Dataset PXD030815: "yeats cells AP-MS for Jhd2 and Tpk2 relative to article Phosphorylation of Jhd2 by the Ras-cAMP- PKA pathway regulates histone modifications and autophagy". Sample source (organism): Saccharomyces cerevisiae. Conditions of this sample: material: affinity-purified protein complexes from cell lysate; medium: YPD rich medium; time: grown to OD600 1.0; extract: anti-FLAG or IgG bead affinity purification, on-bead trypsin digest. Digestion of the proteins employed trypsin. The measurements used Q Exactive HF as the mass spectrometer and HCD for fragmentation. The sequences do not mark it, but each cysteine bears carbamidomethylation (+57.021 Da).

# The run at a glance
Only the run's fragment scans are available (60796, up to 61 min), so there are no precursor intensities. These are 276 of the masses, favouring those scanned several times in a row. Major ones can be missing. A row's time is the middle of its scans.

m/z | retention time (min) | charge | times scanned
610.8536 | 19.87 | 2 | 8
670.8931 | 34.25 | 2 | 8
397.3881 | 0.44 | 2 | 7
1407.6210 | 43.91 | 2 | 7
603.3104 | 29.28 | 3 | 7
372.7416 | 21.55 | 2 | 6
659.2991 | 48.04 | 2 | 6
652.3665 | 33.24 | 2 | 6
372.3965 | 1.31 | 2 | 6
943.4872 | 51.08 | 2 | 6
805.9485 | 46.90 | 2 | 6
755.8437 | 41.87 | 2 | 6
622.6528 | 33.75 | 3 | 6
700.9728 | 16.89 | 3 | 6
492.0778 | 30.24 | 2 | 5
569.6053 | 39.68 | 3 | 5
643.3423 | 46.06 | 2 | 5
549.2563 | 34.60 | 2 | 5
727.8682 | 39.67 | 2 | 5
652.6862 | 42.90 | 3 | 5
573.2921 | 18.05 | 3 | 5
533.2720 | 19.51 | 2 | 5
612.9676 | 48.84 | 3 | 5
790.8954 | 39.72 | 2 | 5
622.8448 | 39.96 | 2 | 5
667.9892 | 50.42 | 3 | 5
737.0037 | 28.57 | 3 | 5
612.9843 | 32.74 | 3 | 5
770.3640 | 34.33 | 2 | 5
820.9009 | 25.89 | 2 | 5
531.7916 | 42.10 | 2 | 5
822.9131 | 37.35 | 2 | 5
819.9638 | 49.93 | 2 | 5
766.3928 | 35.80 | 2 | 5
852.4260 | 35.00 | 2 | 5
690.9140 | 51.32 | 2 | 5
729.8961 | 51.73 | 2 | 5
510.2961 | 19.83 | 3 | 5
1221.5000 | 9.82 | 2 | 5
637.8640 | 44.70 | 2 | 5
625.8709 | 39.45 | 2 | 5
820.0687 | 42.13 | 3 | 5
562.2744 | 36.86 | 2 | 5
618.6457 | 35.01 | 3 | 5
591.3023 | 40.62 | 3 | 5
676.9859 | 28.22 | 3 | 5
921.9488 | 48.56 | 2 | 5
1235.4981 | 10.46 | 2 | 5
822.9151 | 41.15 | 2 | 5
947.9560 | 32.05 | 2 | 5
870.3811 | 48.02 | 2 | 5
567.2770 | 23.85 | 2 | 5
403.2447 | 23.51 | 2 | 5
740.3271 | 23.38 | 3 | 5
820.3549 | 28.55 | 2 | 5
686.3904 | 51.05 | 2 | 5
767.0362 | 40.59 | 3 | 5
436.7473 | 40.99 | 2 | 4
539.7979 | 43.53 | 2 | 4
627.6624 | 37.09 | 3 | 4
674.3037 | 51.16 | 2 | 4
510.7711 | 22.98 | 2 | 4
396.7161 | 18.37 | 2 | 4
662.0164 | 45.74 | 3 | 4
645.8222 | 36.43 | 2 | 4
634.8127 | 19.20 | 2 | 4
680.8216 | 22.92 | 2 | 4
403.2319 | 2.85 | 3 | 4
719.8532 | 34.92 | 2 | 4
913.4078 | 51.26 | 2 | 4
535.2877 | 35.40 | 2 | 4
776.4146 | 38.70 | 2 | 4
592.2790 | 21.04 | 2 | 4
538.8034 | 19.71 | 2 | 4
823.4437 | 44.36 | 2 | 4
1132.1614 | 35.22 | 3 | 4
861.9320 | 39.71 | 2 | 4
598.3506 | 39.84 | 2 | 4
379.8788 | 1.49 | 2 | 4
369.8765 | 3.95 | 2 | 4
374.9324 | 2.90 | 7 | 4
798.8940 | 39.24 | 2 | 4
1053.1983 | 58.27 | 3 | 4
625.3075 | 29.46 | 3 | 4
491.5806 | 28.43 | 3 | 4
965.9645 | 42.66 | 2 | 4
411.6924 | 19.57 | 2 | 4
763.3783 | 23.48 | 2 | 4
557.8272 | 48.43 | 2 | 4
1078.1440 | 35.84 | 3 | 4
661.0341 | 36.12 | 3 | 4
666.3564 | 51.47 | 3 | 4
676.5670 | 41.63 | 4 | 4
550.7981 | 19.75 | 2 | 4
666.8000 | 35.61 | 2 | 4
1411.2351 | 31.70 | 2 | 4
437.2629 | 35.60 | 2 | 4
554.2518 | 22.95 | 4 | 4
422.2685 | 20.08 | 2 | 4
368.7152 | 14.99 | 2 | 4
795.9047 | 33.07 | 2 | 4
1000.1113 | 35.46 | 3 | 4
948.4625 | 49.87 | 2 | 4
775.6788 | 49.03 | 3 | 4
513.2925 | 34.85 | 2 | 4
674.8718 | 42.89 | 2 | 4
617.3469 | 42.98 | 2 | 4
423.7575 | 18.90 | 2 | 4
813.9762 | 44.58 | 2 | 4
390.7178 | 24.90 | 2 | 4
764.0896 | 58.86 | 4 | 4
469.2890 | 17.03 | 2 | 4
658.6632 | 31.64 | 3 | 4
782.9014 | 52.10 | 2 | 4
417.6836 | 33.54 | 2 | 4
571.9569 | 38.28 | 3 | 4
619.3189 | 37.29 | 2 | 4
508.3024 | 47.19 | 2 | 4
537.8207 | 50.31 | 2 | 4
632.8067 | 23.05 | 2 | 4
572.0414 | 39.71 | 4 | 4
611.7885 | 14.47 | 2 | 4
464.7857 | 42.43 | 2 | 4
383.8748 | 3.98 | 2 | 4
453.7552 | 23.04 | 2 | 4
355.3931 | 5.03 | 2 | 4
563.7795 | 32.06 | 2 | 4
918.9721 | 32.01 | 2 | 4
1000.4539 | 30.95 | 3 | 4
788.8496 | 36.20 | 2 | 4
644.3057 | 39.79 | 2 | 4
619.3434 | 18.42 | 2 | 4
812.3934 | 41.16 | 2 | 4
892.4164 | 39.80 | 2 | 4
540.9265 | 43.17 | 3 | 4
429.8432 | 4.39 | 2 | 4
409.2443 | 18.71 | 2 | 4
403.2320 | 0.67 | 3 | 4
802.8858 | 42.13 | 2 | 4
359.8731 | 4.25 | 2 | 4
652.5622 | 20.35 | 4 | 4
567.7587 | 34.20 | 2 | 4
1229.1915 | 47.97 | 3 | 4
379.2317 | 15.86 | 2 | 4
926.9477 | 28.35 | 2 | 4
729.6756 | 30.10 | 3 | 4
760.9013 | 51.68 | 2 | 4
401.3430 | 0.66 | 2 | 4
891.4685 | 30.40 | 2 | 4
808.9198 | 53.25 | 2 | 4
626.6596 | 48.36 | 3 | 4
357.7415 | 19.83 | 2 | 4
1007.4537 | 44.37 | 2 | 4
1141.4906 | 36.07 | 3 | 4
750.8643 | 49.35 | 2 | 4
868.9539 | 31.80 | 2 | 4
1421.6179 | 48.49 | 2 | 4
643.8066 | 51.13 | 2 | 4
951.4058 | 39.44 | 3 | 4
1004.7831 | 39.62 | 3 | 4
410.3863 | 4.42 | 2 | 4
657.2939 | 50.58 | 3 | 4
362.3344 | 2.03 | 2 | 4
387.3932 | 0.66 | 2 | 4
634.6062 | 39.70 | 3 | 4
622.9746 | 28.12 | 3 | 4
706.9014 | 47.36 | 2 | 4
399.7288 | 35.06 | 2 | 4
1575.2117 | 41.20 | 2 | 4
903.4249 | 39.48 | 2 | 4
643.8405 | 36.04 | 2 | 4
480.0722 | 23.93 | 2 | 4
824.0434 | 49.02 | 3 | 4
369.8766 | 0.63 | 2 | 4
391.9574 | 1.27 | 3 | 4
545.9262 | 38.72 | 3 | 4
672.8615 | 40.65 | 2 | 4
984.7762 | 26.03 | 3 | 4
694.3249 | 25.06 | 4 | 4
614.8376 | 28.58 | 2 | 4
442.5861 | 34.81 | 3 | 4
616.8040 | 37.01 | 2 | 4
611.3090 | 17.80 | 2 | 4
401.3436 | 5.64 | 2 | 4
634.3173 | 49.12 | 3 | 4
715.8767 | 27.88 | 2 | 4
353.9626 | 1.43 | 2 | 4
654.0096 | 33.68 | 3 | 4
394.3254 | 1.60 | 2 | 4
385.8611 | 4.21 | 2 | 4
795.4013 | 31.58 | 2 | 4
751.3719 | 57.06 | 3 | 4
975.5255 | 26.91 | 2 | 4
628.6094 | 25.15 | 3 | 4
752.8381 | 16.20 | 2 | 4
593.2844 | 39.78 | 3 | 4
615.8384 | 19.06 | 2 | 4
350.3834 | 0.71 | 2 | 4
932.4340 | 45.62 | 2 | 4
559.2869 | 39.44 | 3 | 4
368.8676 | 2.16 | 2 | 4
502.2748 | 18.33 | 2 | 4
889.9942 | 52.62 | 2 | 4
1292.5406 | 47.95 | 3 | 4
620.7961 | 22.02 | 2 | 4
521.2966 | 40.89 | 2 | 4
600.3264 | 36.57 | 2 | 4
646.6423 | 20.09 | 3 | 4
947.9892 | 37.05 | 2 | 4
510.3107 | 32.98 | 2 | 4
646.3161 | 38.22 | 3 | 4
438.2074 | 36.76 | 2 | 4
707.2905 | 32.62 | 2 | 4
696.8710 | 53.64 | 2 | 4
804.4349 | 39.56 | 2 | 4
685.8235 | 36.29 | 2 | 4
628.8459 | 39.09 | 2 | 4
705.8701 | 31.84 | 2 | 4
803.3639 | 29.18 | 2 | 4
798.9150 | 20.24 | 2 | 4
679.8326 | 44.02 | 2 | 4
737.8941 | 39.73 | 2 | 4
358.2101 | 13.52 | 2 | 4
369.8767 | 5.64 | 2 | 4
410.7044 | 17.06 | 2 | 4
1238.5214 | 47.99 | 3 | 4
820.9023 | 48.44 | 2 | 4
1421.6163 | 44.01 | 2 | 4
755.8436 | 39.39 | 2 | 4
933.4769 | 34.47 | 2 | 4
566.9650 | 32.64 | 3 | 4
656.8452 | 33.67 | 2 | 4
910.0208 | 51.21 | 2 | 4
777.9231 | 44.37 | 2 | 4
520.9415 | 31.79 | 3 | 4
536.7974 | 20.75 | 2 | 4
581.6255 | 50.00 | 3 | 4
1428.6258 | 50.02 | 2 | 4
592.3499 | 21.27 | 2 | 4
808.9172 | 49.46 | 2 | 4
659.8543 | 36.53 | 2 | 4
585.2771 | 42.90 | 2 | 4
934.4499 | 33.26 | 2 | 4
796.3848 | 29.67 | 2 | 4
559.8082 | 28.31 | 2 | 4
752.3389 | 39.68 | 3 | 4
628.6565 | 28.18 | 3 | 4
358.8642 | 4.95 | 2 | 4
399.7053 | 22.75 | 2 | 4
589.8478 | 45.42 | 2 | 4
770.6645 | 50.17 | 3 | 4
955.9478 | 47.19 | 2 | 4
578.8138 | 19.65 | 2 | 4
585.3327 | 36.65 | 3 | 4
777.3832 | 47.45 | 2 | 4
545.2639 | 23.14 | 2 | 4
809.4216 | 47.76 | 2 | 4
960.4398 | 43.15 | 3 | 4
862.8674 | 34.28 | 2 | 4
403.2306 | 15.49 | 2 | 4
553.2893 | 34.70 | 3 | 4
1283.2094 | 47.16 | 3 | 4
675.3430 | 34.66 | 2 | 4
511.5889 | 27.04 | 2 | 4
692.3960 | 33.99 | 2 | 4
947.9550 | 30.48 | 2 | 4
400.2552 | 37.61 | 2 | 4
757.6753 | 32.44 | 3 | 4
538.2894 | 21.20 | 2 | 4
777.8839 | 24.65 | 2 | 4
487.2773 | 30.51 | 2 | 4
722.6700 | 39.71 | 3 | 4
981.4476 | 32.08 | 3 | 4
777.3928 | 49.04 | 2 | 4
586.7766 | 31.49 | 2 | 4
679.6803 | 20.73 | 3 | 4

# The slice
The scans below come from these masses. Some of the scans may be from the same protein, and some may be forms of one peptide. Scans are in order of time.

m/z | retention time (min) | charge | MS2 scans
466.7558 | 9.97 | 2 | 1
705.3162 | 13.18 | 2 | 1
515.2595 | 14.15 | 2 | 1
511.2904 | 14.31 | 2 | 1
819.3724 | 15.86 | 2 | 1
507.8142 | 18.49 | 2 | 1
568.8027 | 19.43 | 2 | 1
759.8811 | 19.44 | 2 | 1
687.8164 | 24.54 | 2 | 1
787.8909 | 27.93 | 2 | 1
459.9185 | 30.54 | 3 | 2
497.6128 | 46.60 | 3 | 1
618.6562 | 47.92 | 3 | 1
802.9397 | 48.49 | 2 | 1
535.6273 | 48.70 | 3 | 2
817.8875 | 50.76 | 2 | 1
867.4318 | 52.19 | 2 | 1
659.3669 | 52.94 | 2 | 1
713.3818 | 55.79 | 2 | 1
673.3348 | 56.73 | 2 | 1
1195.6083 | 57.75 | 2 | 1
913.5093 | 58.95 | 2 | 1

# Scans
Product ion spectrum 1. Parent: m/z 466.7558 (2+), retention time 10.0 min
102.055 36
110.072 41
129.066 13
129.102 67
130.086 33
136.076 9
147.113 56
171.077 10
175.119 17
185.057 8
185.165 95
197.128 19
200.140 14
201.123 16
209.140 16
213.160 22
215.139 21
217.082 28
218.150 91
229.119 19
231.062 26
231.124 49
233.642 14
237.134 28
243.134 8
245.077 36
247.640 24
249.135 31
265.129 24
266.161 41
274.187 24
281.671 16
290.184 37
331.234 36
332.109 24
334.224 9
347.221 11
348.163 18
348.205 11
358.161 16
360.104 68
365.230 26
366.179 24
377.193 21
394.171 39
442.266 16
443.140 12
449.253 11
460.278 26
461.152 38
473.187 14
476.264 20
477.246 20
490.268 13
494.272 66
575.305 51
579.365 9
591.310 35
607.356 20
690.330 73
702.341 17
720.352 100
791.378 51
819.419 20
Top hit: LVETSEVR (prob. 0.99)
What each peak is:
| m/z | ion |
|---|---|
| 102.055 | immonium E |
| 175.119 | y1 |
| 185.165 | a2 |
| 213.160 | b2 |
| 274.187 | y2 |
| 490.268 | y4 |
| 591.310 | y5 |
| 702.341 | y6-H2O |
| 720.352 | y6 |
| 819.419 | y7 |

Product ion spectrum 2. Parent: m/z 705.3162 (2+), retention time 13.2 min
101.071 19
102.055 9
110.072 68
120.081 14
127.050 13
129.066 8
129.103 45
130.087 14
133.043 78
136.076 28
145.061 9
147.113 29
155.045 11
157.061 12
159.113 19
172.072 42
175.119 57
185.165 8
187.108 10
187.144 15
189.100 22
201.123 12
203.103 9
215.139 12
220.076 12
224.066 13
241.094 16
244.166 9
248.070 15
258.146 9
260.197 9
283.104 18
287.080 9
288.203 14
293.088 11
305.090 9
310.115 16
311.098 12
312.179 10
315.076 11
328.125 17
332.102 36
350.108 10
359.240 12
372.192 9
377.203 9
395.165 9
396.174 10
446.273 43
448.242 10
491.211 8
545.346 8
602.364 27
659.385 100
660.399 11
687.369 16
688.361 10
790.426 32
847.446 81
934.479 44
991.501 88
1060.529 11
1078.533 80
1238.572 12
Top hit: GNCSGSGMGGVSALR (prob. 0.99)
What each peak is:
| m/z | ion |
|---|---|
| 127.050 | int. SG-H2O |
| 133.043 | immonium C(cam) |
| 145.061 | int. SG |
| 155.045 | b2-NH3 |
| 159.113 | int. VS-CO |
| 172.072 | b2 |
| 175.119 | y1 |
| 187.108 | int. VS |
| 220.076 | int. CS-CO |
| 248.070 | int. CS |
| 258.146 | int. VSA |
| 287.080 | int. CSG-H2O |
| 288.203 | y2 |
| 305.090 | int. CSG |
| 315.076 | b3-NH3 |
| 332.102 | b3 |
| 359.240 | y3 |
| 446.273 | y4 |
| 545.346 | y5 |
| 602.364 | y6 |
| 659.385 | y7 |
| 790.426 | y8 |
| 847.446 | y9 |
| 934.479 | y10 |
| 991.501 | y11 |
| 1060.529 | y12-H2O |
| 1078.533 | y12 |
| 1238.572 | y13 |

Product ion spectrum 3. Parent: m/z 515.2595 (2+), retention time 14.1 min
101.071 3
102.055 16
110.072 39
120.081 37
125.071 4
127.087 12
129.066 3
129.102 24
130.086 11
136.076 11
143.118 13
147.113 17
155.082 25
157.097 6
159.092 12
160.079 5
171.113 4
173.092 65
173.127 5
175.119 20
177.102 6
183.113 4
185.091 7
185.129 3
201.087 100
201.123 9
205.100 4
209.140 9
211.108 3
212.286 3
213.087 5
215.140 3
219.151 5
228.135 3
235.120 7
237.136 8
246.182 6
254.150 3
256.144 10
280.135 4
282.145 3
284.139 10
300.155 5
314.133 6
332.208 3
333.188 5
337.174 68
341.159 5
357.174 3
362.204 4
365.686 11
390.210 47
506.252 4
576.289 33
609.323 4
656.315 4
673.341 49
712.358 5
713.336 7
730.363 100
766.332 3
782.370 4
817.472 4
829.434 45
Top hit: AEVGPWGSAR (prob. 0.99)
What each peak is:
| m/z | ion |
|---|---|
| 102.055 | immonium E |
| 127.087 | int. GP-CO |
| 129.102 | int. VG-CO |
| 155.082 | int. GP |
| 157.097 | int. VG |
| 159.092 | immonium W |
| 173.092 | a2 |
| 175.119 | y1 |
| 201.087 | b2 |
| 254.150 | int. VGP |
| 256.144 | int. PW-CO |
| 280.135 | y5-NH3²⁺ |
| 282.145 | b3-H2O |
| 284.139 | int. PW |
| 300.155 | b3 |
| 333.188 | y3 |
| 337.174 | y6²⁺ |
| 341.159 | int. GPW |
| 357.174 | b4 |
| 365.686 | y7²⁺ |
| 390.210 | y4 |
| 506.252 | precursor-H2O²⁺ |
| 576.289 | y5 |
| 656.315 | y6-NH3 |
| 673.341 | y6 |
| 712.358 | y7-H2O |
| 713.336 | y7-NH3 |
| 730.363 | y7 |
| 829.434 | y8 |

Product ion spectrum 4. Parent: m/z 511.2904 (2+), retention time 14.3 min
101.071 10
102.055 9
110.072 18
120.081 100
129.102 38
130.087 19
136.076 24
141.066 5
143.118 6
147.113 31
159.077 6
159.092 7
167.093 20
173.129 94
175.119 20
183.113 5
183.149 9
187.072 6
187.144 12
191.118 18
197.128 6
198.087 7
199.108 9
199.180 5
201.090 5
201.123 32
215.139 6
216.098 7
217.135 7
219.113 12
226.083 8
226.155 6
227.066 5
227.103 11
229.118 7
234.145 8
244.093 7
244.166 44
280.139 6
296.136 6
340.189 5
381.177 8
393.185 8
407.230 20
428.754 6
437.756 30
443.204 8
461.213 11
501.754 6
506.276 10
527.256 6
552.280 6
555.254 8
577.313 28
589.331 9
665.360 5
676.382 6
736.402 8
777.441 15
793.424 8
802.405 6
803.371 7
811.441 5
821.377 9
Top hit: FPELKPYK (prob. 0.95)
What each peak is:
| m/z | ion |
|---|---|
| 102.055 | immonium E |
| 120.081 | immonium F |
| 129.102 | y1-H2O |
| 130.087 | y1-NH3 |
| 136.076 | immonium Y |
| 147.113 | y1 |
| 217.135 | a2 |
| 340.189 | int. PEL |
| 407.230 | y3 |
| 428.754 | y7-H2O²⁺ |
| 437.756 | y7²⁺ |
| 777.441 | y6 |

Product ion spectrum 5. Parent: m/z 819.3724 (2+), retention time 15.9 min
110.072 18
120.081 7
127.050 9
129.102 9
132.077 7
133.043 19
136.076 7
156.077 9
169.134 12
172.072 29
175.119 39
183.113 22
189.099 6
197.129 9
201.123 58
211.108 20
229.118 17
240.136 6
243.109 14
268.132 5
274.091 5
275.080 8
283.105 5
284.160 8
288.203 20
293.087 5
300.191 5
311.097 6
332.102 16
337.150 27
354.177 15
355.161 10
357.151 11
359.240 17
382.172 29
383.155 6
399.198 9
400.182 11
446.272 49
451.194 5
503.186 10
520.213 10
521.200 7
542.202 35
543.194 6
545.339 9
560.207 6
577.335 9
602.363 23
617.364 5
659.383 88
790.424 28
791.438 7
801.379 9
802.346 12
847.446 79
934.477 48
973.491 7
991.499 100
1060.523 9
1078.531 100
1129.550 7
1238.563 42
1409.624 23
Relative to scan 2, the neutral mass is about 228.11 Da heavier. Shared peaks include scan 2's y6, y7, y8, y9, y10, y11, y12 and y13. Shifted by that mass: scan 2's b2 to 400.182 (b4 here).
Top hit: EVGNCSGSGMGGVSALR (prob. 0.99)
What each peak is:
| m/z | ion |
|---|---|
| 133.043 | immonium C(cam) |
| 172.072 | int. GN |
| 175.119 | y1 |
| 201.123 | a2 |
| 211.108 | b2-H2O |
| 229.118 | b2 |
| 268.132 | b3-H2O |
| 275.080 | int. NC |
| 288.203 | y2 |
| 332.102 | int. GNC |
| 359.240 | y3 |
| 382.172 | b4-H2O |
| 383.155 | b4-NH3 |
| 400.182 | b4 |
| 446.272 | y4 |
| 542.202 | b5-H2O |
| 545.339 | y5 |
| 602.363 | y6 |
| 659.383 | y7 |
| 790.424 | y8 |
| 847.446 | y9 |
| 934.477 | y10 |
| 973.491 | y11-H2O |
| 991.499 | y11 |
| 1060.523 | y12-H2O |
| 1078.531 | y12 |
| 1238.563 | y13 |
| 1409.624 | y15 |

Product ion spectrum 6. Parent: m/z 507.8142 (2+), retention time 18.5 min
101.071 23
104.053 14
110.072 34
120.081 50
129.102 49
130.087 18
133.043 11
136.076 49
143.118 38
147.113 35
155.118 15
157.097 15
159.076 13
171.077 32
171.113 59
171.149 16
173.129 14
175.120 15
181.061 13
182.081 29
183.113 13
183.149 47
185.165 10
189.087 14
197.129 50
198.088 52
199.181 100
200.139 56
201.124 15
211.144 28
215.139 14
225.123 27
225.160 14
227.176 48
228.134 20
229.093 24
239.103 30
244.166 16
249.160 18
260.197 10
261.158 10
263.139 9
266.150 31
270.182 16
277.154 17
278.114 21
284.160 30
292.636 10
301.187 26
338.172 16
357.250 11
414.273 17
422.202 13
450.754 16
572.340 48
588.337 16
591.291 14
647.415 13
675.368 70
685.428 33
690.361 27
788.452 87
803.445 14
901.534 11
Top hit: LLISSSGPIK (prob. 0.99)
What each peak is:
| m/z | ion |
|---|---|
| 129.102 | y1-H2O |
| 130.087 | y1-NH3 |
| 147.113 | y1 |
| 199.181 | a2 |
| 227.176 | b2 |
| 260.197 | y2 |
| 357.250 | y3 |
| 414.273 | y4 |
| 588.337 | y6 |
| 675.368 | y7 |
| 788.452 | y8 |
| 901.534 | y9 |

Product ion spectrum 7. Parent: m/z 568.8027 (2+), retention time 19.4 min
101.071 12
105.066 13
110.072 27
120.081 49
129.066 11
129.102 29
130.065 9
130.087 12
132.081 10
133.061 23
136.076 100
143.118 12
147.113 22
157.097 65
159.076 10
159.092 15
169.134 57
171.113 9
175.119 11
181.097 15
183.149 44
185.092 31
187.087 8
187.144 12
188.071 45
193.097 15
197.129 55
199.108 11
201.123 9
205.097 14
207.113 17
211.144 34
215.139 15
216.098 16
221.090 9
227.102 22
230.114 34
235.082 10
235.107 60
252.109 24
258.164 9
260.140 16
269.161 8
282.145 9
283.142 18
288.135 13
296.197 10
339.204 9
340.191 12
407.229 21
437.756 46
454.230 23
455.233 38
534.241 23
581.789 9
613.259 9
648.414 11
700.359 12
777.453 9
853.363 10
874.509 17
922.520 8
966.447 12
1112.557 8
Relative to scan 4, this peptide measures about 115.02 Da heavier. Recurring here: scan 4's y1, y3, y6 and y7²⁺.
Top hit: DFPELKPYK (prob. 0.80)
What each peak is:
| m/z | ion |
|---|---|
| 120.081 | immonium F |
| 129.102 | y1-H2O |
| 130.087 | y1-NH3 |
| 136.076 | immonium Y |
| 147.113 | y1 |
| 235.107 | a2 |
| 407.229 | y3 |
| 437.756 | y7²⁺ |
| 648.414 | y5 |
| 777.453 | y6 |
| 874.509 | y7 |

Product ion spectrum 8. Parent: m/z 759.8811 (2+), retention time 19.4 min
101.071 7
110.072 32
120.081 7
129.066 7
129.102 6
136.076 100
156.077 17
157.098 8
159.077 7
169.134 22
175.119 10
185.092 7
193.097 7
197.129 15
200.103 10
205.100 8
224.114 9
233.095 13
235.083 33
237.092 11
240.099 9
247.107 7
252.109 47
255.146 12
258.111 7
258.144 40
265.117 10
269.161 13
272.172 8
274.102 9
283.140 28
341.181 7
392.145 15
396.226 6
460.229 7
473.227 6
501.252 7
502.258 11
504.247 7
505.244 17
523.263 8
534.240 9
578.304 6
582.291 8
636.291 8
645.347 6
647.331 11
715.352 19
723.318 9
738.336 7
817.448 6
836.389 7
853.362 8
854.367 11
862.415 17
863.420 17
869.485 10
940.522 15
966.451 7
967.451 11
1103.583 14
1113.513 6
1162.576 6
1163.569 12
Top hit: SADAAYAQVEIQPR (prob. 0.90)
What each peak is:
| m/z | ion |
|---|---|
| 101.071 | immonium Q |
| 136.076 | immonium Y |
| 159.077 | b2 |
| 175.119 | y1 |
| 255.146 | y2-NH3 |
| 258.111 | int. ADA |
| 272.172 | y2 |
| 274.102 | b3 |
| 869.485 | y7 |
| 940.522 | y8 |
| 1103.583 | y9 |

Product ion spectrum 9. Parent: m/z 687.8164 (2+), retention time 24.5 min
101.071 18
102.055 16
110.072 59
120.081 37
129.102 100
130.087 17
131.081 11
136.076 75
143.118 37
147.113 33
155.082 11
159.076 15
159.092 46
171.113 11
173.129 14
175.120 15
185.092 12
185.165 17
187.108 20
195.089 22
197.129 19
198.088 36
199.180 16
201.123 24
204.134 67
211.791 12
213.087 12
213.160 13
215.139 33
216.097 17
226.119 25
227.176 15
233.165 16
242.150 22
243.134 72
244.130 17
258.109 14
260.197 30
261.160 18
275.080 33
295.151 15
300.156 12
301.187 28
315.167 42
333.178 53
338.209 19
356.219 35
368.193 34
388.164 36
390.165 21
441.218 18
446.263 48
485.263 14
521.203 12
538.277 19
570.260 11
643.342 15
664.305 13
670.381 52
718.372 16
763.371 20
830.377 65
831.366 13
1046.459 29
Top hit: ASGITDPYEMYK (prob. 0.99)
What each peak is:
| m/z | ion |
|---|---|
| 102.055 | immonium E |
| 129.102 | y1-H2O |
| 130.087 | y1-NH3 |
| 131.081 | a2 |
| 136.076 | immonium Y |
| 147.113 | y1 |
| 159.076 | b2 |
| 198.088 | b3-H2O |
| 216.097 | b3 |
| 441.218 | y3 |
| 570.260 | y4 |
| 830.377 | y6 |
| 1046.459 | y8 |

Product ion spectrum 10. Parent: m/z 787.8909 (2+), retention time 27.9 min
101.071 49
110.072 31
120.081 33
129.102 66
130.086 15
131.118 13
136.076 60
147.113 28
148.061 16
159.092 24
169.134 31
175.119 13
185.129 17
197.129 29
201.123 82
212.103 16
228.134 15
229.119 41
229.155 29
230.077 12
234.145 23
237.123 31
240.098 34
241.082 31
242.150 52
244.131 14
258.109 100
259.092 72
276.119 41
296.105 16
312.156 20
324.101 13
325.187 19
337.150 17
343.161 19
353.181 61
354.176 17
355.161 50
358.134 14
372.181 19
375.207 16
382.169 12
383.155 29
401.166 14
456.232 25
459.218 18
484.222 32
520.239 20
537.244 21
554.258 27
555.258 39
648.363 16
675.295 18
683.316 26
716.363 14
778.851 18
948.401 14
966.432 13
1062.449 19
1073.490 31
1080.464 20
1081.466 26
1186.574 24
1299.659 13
Top hit: FKDEPVQNDILQE (prob. 0.99)
What each peak is:
| m/z | ion |
|---|---|
| 101.071 | immonium Q |
| 120.081 | immonium F |
| 148.061 | y1 |
| 258.109 | y2-H2O |
| 259.092 | y2-NH3 |
| 276.119 | y2 |
| 325.187 | int. PVQ |
| 343.161 | int. NDI |
| 358.134 | int. QND |
| 520.239 | b4 |
| 537.244 | b9²⁺ |
| 554.258 | int. PVQND |
| 716.363 | b6 |
| 1073.490 | b9 |
| 1186.574 | b10 |
| 1299.659 | b11 |

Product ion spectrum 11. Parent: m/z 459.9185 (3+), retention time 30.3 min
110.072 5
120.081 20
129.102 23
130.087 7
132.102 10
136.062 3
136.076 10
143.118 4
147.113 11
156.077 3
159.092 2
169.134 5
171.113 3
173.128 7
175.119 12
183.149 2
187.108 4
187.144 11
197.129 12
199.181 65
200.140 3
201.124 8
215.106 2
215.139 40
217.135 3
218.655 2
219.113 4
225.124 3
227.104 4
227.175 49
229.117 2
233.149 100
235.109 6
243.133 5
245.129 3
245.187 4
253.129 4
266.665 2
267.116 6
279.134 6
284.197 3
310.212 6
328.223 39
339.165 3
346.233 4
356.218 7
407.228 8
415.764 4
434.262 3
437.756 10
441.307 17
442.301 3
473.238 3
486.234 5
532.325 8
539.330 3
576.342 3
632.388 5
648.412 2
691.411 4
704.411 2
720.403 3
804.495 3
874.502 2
Compared with scan 4, the neutral mass is about 356.17 Da heavier. The peaks in common include scan 4's y1, y3 and y7²⁺.
Top hit: QLDFPELKPYK (prob. 0.65)
What each peak is:
| m/z | ion |
|---|---|
| 120.081 | immonium F |
| 129.102 | y1-H2O |
| 130.087 | y1-NH3 |
| 136.076 | immonium Y |
| 147.113 | y1 |
| 225.124 | b2-NH3 |
| 339.165 | b3-H2O |
| 407.228 | y3 |
| 437.756 | y7²⁺ |
| 486.234 | b4-H2O |
| 648.412 | y5 |
| 874.502 | y7 |

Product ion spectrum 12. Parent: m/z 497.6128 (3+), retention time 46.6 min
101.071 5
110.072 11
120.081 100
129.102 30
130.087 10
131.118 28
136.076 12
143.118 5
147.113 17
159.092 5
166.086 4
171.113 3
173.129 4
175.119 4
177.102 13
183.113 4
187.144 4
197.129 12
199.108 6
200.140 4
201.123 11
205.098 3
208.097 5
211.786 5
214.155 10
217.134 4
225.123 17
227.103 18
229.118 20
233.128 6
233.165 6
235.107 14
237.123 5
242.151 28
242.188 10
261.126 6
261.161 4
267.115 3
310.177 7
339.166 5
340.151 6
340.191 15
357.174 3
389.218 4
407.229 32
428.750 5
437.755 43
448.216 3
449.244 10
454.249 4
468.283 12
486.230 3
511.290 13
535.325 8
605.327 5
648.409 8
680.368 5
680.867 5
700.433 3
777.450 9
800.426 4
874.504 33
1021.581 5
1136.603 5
Relative to scan 4, this peptide measures about 469.25 Da heavier. The peaks in common include that scan's y1, y3, y6 and y7²⁺.
Top hit: IQLDFPELKPYK (prob. 0.99)
What each peak is:
| m/z | ion |
|---|---|
| 101.071 | immonium Q |
| 120.081 | immonium F |
| 129.102 | y1-H2O |
| 130.087 | y1-NH3 |
| 136.076 | immonium Y |
| 147.113 | y1 |
| 199.108 | int. PE-CO |
| 201.123 | int. LD-CO |
| 214.155 | a2 |
| 225.123 | b2-NH3 |
| 227.103 | int. PE |
| 229.118 | int. LD |
| 233.128 | int. PY-CO |
| 242.151 | b2 |
| 242.188 | int. LK |
| 261.126 | int. PY |
| 310.177 | y2 |
| 389.218 | y3-H2O |
| 407.229 | y3 |
| 428.750 | y7-H2O²⁺ |
| 437.755 | y7²⁺ |
| 468.283 | int. PELK |
| 511.290 | y8²⁺ |
| 535.325 | y4 |
| 648.409 | y5 |
| 680.368 | y11-H2O²⁺ |
| 680.867 | y11-NH3²⁺ |
| 777.450 | y6 |
| 874.504 | y7 |
| 1021.581 | y8 |
| 1136.603 | y9 |

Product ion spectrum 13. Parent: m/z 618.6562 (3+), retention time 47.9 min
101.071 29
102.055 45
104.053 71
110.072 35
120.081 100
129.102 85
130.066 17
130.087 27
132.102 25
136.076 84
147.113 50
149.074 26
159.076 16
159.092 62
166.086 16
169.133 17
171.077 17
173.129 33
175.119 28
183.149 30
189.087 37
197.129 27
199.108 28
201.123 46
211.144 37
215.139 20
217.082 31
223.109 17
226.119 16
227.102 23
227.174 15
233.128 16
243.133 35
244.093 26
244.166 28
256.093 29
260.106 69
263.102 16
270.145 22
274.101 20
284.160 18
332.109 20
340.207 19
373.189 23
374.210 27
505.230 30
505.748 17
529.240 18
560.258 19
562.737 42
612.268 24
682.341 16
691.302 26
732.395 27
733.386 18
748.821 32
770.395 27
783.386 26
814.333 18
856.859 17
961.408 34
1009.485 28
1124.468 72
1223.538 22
Top hit: KVDIFEIPETGEYSVK (prob. 0.85)
What each peak is:
| m/z | ion |
|---|---|
| 102.055 | immonium E |
| 120.081 | immonium F |
| 129.102 | y1-H2O |
| 130.087 | y1-NH3 |
| 136.076 | immonium Y |
| 147.113 | y1 |
| 211.144 | b2-NH3 |
| 682.341 | y6 |
| 732.395 | b6 |
| 783.386 | y7 |
| 1009.485 | y9 |

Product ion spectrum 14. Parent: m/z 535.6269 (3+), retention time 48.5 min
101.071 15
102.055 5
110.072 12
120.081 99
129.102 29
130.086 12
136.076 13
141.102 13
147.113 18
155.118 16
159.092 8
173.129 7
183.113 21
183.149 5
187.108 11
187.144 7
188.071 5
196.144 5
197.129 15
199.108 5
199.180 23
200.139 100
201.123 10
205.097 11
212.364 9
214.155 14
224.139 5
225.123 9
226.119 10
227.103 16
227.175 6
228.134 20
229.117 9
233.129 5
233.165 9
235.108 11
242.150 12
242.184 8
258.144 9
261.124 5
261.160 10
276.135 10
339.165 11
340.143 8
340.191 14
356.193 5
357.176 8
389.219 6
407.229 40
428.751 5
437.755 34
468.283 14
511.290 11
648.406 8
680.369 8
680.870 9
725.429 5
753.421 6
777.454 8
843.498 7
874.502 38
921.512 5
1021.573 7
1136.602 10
Compared with scan 12, the neutral mass is about 114.04 Da heavier. Recurring here: scan 12's y3, y5, y6, y7, y7²⁺, y8, y8²⁺ and y9. Shifted by that mass: that scan's b2 to 356.193 (b3 here).
Top hit: NIQLDFPELKPYK (prob. 0.99)
What each peak is:
| m/z | ion |
|---|---|
| 101.071 | immonium Q |
| 102.055 | immonium E |
| 120.081 | immonium F |
| 129.102 | y1-H2O |
| 130.086 | y1-NH3 |
| 136.076 | immonium Y |
| 147.113 | y1 |
| 199.108 | int. PE-CO |
| 200.139 | a2 |
| 201.123 | int. LD-CO |
| 214.155 | int. IQ-CO |
| 227.103 | int. PE |
| 228.134 | b2 |
| 229.117 | int. LD |
| 233.129 | int. PY-CO |
| 242.150 | int. IQ |
| 242.184 | int. LK |
| 261.124 | int. PY |
| 339.165 | b3-NH3 |
| 356.193 | b3 |
| 357.176 | int. QLD |
| 389.219 | y3-H2O |
| 407.229 | y3 |
| 428.751 | y7-H2O²⁺ |
| 437.755 | y7²⁺ |
| 468.283 | int. PELK |
| 511.290 | y8²⁺ |
| 648.406 | y5 |
| 680.369 | y11-H2O²⁺ |
| 680.870 | y11-H2O²⁺ iso1 |
| 777.454 | y6 |
| 874.502 | y7 |
| 1021.573 | y8 |
| 1136.602 | y9 |

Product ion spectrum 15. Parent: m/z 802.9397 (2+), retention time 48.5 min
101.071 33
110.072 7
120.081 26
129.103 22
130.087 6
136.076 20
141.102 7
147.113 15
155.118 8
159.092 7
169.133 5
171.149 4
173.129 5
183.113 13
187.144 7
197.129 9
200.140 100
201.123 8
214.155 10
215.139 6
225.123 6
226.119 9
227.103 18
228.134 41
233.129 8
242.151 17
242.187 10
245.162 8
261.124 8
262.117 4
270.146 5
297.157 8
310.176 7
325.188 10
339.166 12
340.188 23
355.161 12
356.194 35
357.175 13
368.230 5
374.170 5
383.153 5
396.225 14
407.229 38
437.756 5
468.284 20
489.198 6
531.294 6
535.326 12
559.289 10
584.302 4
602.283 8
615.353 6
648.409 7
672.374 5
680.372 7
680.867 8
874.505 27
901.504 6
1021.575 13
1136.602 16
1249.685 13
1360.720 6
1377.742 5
Same neutral mass as scan 14, at another charge and at about the same time. Shared peaks include that scan's b3, y1, y3, y5, y7, y7²⁺, y8 and y9.
Top hit: NIQLDFPELKPYK (prob. 0.99)
What each peak is:
| m/z | ion |
|---|---|
| 101.071 | immonium Q |
| 120.081 | immonium F |
| 129.103 | y1-H2O |
| 130.087 | y1-NH3 |
| 136.076 | immonium Y |
| 147.113 | y1 |
| 200.140 | a2 |
| 214.155 | int. IQ-CO |
| 227.103 | int. PE |
| 228.134 | b2 |
| 233.129 | int. PY-CO |
| 242.151 | int. IQ |
| 242.187 | int. LK |
| 261.124 | int. PY |
| 310.176 | y2 |
| 339.166 | b3-NH3 |
| 340.188 | int. PEL |
| 356.194 | b3 |
| 357.175 | int. QLD |
| 374.170 | int. FPE |
| 407.229 | y3 |
| 437.756 | y7²⁺ |
| 468.284 | int. PELK |
| 489.198 | int. DFPE |
| 535.326 | y4 |
| 584.302 | b5 |
| 648.409 | y5 |
| 680.372 | y11-H2O²⁺ |
| 680.867 | y11-NH3²⁺ |
| 874.505 | y7 |
| 1021.575 | y8 |
| 1136.602 | y9 |
| 1249.685 | y10 |
| 1360.720 | y11-NH3 |
| 1377.742 | y11 |

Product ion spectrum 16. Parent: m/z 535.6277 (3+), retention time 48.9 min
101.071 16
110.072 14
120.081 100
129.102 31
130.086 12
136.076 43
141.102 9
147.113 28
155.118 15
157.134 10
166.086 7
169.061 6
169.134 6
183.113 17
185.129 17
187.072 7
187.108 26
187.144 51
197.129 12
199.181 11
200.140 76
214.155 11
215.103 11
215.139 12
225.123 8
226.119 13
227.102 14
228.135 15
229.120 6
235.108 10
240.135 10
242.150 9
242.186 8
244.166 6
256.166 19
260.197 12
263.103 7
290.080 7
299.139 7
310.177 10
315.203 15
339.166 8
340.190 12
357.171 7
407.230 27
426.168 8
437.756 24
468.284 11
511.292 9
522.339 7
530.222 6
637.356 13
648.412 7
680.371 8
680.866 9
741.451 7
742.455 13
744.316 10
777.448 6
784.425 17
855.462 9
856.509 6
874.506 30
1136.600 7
Same precursor as scan 14 and at about the same time. Recurring here: that scan's y1, y3, y5, y6, y7, y7²⁺, y8²⁺ and y9.
Top hit: NIQLDFPELKPYK (prob. 0.99)
What each peak is:
| m/z | ion |
|---|---|
| 101.071 | immonium Q |
| 120.081 | immonium F |
| 129.102 | y1-H2O |
| 130.086 | y1-NH3 |
| 136.076 | immonium Y |
| 147.113 | y1 |
| 200.140 | a2 |
| 214.155 | int. IQ-CO |
| 227.102 | int. PE |
| 228.135 | b2 |
| 229.120 | int. LD |
| 235.108 | int. DF-CO |
| 242.150 | int. IQ |
| 242.186 | int. LK |
| 263.103 | int. DF |
| 310.177 | y2 |
| 339.166 | b3-NH3 |
| 340.190 | int. PEL |
| 407.230 | y3 |
| 437.756 | y7²⁺ |
| 468.284 | int. PELK |
| 511.292 | y8²⁺ |
| 648.412 | y5 |
| 680.371 | y11-H2O²⁺ |
| 680.866 | y11-NH3²⁺ |
| 777.448 | y6 |
| 874.506 | y7 |
| 1136.600 | y9 |

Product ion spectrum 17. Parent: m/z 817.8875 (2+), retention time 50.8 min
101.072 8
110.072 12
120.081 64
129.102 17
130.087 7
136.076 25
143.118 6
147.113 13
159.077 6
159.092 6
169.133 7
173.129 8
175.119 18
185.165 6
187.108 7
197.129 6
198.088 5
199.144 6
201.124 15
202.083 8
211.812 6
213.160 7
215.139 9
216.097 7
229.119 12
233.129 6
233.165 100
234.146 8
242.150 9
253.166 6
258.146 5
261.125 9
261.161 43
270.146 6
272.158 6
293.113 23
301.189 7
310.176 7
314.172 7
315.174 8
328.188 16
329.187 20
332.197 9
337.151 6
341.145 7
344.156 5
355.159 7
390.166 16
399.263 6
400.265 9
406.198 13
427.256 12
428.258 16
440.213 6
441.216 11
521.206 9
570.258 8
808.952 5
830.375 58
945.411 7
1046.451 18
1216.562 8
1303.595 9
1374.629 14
Against scan 9, the neutral mass is about 260.14 Da heavier. The peaks in common include scan 9's y1, y3, y4, y6 and y8.
Top hit: FIASGITDPYEMYK (prob. 0.90)
What each peak is:
| m/z | ion |
|---|---|
| 120.081 | immonium F |
| 129.102 | y1-H2O |
| 130.087 | y1-NH3 |
| 136.076 | immonium Y |
| 147.113 | y1 |
| 159.077 | int. AS |
| 197.129 | int. IT-H2O |
| 198.088 | int. ASG-H2O |
| 215.139 | int. IT |
| 216.097 | int. ASG |
| 233.129 | int. PY-CO |
| 233.165 | a2 |
| 258.146 | int. SGI |
| 261.125 | int. PY |
| 261.161 | b2 |
| 293.113 | int. YE |
| 310.176 | y2 |
| 332.197 | b3 |
| 390.166 | int. PYE |
| 441.216 | y3 |
| 521.206 | int. PYEM |
| 570.258 | y4 |
| 830.375 | y6 |
| 945.411 | y7 |
| 1046.451 | y8 |
| 1216.562 | y10 |
| 1303.595 | y11 |
| 1374.629 | y12 |

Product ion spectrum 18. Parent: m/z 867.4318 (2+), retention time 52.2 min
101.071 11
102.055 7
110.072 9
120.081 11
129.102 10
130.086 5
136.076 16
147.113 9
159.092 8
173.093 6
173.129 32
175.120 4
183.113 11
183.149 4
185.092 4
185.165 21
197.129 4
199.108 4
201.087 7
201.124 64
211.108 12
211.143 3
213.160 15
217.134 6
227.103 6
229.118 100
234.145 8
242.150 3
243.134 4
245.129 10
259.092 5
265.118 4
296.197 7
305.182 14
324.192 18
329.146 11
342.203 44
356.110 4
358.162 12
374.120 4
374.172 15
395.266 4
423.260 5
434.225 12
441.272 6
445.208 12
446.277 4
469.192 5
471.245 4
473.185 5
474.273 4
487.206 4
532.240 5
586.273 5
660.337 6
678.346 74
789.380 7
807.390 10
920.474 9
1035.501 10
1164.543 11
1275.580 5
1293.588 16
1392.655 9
Top hit: EVIVEEDLEPFEASK (prob. 0.99)
What each peak is:
| m/z | ion |
|---|---|
| 102.055 | a1 |
| 120.081 | immonium F |
| 129.102 | y1-H2O |
| 130.086 | y1-NH3 |
| 147.113 | y1 |
| 173.093 | int. EA-CO |
| 185.165 | int. VI-CO |
| 199.108 | int. EP-CO |
| 201.087 | int. EA |
| 201.124 | a2 |
| 211.108 | b2-H2O |
| 213.160 | int. VI |
| 217.134 | int. PF-CO |
| 227.103 | int. EP |
| 229.118 | b2 |
| 234.145 | y2 |
| 243.134 | int. LE |
| 245.129 | int. PF |
| 259.092 | int. EE |
| 305.182 | y3 |
| 324.192 | b3-H2O |
| 342.203 | b3 |
| 356.110 | int. EED-H2O |
| 358.162 | int. VEE |
| 374.120 | int. EED |
| 374.172 | int. EPF |
| 423.260 | b4-H2O |
| 434.225 | y4 |
| 441.272 | b4 |
| 445.208 | int. PFEA |
| 471.245 | int. IVEE |
| 473.185 | int. VEED |
| 487.206 | int. EEDL |
| 532.240 | int. PFEAS |
| 660.337 | y6-H2O |
| 678.346 | y6 |
| 789.380 | y7-H2O |
| 807.390 | y7 |
| 920.474 | y8 |
| 1035.501 | y9 |
| 1164.543 | y10 |
| 1275.580 | y11-H2O |
| 1293.588 | y11 |
| 1392.655 | y12 |

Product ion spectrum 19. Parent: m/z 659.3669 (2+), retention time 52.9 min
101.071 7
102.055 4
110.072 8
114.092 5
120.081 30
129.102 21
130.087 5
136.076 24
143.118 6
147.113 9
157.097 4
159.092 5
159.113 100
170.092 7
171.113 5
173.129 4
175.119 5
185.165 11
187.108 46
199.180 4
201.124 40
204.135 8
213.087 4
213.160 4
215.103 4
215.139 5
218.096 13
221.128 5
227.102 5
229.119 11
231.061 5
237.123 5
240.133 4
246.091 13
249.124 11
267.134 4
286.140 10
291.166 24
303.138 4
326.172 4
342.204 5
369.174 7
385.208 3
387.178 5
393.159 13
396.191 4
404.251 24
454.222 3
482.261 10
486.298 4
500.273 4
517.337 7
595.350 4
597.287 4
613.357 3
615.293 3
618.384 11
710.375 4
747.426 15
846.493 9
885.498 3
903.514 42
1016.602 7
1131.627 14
Top hit: SVDIGVETILSGK (prob. 0.99)
What each peak is:
| m/z | ion |
|---|---|
| 102.055 | immonium E |
| 129.102 | y1-H2O |
| 130.087 | y1-NH3 |
| 143.118 | int. IG-CO |
| 147.113 | y1 |
| 157.097 | int. GV |
| 159.113 | a2 |
| 171.113 | int. IG |
| 173.129 | int. LS-CO |
| 187.108 | b2 |
| 201.124 | int. LS |
| 204.135 | y2 |
| 215.103 | int. VD |
| 215.139 | int. TI |
| 229.119 | int. DI |
| 286.140 | int. DIG |
| 291.166 | y3 |
| 385.208 | int. VDIG |
| 404.251 | y4 |
| 517.337 | y5 |
| 618.384 | y6 |
| 747.426 | y7 |
| 846.493 | y8 |
| 885.498 | y9-H2O |
| 903.514 | y9 |
| 1016.602 | y10 |
| 1131.627 | y11 |

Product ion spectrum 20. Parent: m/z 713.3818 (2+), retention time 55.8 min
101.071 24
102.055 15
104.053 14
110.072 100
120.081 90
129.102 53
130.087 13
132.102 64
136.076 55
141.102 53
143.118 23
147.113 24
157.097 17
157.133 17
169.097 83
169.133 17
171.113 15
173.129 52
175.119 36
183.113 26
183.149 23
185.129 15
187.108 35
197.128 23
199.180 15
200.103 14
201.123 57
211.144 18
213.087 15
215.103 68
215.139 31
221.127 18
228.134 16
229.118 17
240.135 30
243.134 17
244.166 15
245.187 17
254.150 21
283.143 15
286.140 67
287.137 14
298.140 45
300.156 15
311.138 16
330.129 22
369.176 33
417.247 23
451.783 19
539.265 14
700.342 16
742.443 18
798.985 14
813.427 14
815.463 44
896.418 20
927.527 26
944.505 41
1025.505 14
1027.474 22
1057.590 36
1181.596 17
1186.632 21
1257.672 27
Top hit: APAELEGLLDLER (prob. 0.99)
What each peak is:
| m/z | ion |
|---|---|
| 102.055 | immonium E |
| 141.102 | a2 |
| 169.097 | b2 |
| 175.119 | y1 |
| 240.135 | b3 |
| 287.137 | y2-NH3 |
| 298.140 | int. PAE |
| 300.156 | int. LEG |
| 369.176 | b4 |
| 417.247 | y3 |
| 815.463 | y7 |
| 944.505 | y8 |
| 1057.590 | y9 |
| 1186.632 | y10 |
| 1257.672 | y11 |

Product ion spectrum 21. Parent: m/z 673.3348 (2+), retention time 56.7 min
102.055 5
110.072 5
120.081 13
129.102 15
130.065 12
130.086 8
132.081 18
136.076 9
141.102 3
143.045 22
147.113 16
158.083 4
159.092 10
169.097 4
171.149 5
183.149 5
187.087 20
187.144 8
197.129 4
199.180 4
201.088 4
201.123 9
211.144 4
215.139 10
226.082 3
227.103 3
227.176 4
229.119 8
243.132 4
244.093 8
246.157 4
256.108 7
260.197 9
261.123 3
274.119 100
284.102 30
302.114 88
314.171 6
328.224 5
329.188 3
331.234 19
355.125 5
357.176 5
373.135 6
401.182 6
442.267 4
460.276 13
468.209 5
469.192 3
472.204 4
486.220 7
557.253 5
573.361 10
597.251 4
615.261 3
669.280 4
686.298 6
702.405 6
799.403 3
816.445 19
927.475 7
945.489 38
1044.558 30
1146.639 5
Top hit: DWVENELEALK (prob. 0.99)
What each peak is:
| m/z | ion |
|---|---|
| 102.055 | immonium E |
| 129.102 | y1-H2O |
| 130.086 | y1-NH3 |
| 147.113 | y1 |
| 159.092 | immonium W |
| 201.088 | int. EA |
| 201.123 | int. VE-CO |
| 215.139 | int. EL-CO |
| 226.082 | int. EN-H2O |
| 229.119 | int. VE |
| 243.132 | int. EL |
| 244.093 | int. EN |
| 260.197 | y2 |
| 274.119 | a2 |
| 284.102 | b2-H2O |
| 302.114 | b2 |
| 314.171 | int. LEA |
| 331.234 | y3 |
| 355.125 | int. ENE-H2O |
| 357.176 | int. NEL |
| 373.135 | int. ENE |
| 401.182 | b3 |
| 442.267 | y4-H2O |
| 460.276 | y4 |
| 472.204 | int. VENE |
| 486.220 | int. ENEL |
| 573.361 | y5 |
| 702.405 | y6 |
| 816.445 | y7 |
| 927.475 | y8-H2O |
| 945.489 | y8 |
| 1044.558 | y9 |

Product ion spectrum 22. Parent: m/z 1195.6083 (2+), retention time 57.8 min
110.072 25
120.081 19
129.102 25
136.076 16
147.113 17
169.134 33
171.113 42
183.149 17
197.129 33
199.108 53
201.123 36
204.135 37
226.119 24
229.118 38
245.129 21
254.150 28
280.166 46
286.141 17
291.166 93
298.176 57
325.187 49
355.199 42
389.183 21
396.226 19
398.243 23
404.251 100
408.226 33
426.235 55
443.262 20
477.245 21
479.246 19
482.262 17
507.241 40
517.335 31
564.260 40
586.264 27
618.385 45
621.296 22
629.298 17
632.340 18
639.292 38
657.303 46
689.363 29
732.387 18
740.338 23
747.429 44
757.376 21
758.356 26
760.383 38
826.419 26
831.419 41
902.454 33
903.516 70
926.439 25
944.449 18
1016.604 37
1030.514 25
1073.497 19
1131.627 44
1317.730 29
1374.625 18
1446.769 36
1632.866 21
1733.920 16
Against scan 19, the neutral mass is about 1072.48 Da heavier. Recurring here: that scan's y3, y4, y5, y6, y7, y9, y10 and y11.
Top hit: TPVGACATSVESVDIGVETILSGK (prob. 0.99)
What each peak is:
| m/z | ion |
|---|---|
| 129.102 | y1-H2O |
| 147.113 | y1 |
| 169.134 | int. PV-CO |
| 171.113 | a2 |
| 197.129 | int. PV |
| 199.108 | b2 |
| 201.123 | int. LS |
| 204.135 | y2 |
| 229.118 | int. VE |
| 254.150 | int. PVG |
| 280.166 | b3-H2O |
| 286.141 | int. DIG |
| 291.166 | y3 |
| 298.176 | b3 |
| 325.187 | int. PVGA |
| 355.199 | b4 |
| 398.243 | a5 |
| 404.251 | y4 |
| 408.226 | b5-H2O |
| 426.235 | b5 |
| 517.335 | y5 |
| 586.264 | b6 |
| 618.385 | y6 |
| 639.292 | b7-H2O |
| 657.303 | b7 |
| 740.338 | b8-H2O |
| 747.429 | y7 |
| 758.356 | b8 |
| 903.516 | y9 |
| 926.439 | b10-H2O |
| 944.449 | b10 |
| 1016.604 | y10 |
| 1073.497 | b11 |
| 1131.627 | y11 |
| 1317.730 | y13 |
| 1374.625 | b14 |
| 1446.769 | y14 |
| 1632.866 | y16 |
| 1733.920 | y17 |

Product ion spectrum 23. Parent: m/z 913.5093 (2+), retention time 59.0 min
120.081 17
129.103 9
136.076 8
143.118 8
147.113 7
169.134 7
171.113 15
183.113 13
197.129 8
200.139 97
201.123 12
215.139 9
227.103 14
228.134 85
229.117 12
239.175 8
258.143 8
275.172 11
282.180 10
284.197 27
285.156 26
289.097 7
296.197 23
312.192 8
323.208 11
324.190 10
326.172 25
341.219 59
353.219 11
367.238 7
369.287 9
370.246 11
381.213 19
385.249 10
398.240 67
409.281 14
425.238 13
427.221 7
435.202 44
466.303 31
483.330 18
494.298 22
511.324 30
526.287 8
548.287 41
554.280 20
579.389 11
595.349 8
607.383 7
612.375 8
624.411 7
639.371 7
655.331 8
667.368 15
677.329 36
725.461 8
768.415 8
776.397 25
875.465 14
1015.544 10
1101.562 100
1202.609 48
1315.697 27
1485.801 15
Top hit: NLLGLLTPEVVELCQK (prob. 0.99)
What each peak is:
| m/z | ion |
|---|---|
| 129.103 | y1-H2O |
| 143.118 | int. LG-CO |
| 147.113 | y1 |
| 171.113 | int. LG |
| 197.129 | int. LT-H2O |
| 200.139 | a2 |
| 201.123 | int. EV-CO |
| 215.139 | int. LT |
| 227.103 | int. PE |
| 228.134 | b2 |
| 229.117 | int. EV |
| 258.143 | y2-NH3 |
| 275.172 | y2 |
| 284.197 | int. LLG |
| 289.097 | int. CQ |
| 312.192 | int. LTP |
| 323.208 | b3-H2O |
| 324.190 | b3-NH3 |
| 326.172 | int. PEV |
| 341.219 | b3 |
| 370.246 | a4 |
| 381.213 | b4-NH3 |
| 398.240 | b4 |
| 425.238 | int. PEVV |
| 427.221 | int. TPEV |
| 435.202 | y3 |
| 483.330 | a5 |
| 494.298 | b5-NH3 |
| 511.324 | b5 |
| 548.287 | y4 |
| 554.280 | int. PEVVE |
| 607.383 | b6-NH3 |
| 624.411 | b6 |
| 667.368 | int. PEVVEL |
| 677.329 | y5 |
| 725.461 | b7 |
| 776.397 | y6 |
| 875.465 | y7 |
| 1101.562 | y9 |
| 1202.609 | y10 |
| 1315.697 | y11 |
| 1485.801 | y13 |

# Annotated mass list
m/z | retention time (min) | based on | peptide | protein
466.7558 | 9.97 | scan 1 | LVETSEVR | FAS2
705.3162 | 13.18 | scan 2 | GNCSGSGMGGVSALR | FAS2
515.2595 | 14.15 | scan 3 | AEVGPWGSAR | FAS2
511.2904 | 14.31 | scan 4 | FPELKPYK | FAS2
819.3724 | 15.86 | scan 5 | EVGNCSGSGMGGVSALR | FAS2
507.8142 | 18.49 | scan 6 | LLISSSGPIK | FAS2
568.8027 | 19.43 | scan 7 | DFPELKPYK (uncertain) | FAS2, if the peptide is right
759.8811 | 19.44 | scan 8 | SADAAYAQVEIQPR | FAS2
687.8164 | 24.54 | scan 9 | ASGITDPYEMYK | FAS2
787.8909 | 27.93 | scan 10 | FKDEPVQNDILQE | FAS2
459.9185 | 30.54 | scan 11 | QLDFPELKPYK (uncertain) | FAS2, if the peptide is right
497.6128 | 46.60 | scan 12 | IQLDFPELKPYK | FAS2
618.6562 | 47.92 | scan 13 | KVDIFEIPETGEYSVK | FAS2
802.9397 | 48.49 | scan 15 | NIQLDFPELKPYK | FAS2
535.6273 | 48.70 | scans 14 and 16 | NIQLDFPELKPYK | FAS2
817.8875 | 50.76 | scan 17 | FIASGITDPYEMYK | FAS2
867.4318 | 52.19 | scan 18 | EVIVEEDLEPFEASK | FAS2
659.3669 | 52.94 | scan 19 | SVDIGVETILSGK | FAS2
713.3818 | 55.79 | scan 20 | APAELEGLLDLER | FAS2
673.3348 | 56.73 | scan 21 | DWVENELEALK | FAS2
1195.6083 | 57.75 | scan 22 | TPVGACATSVESVDIGVETILSGK | FAS2
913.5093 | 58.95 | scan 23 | NLLGLLTPEVVELCQK | FAS2

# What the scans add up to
- Scans 1, 2, 3, 4, 5, 6, 8, 9, 10, 12, 13, 14, 15, 16, 17, 18, 19, 20, 21, 22 and 23: 19 peptides of Fatty acid synthase subunit alpha (FAS2, P19097). These scans cover residues 904-919, 947-954, 972-985, 987-999, 1005-1017, 1025-1034, 1124-1138, 1151-1166, 1223-1236, 1242-1258, 1265-1277, 1290-1323 and 1461-1471 of its 1887 residues. Scans 7 and 11 may belong here too.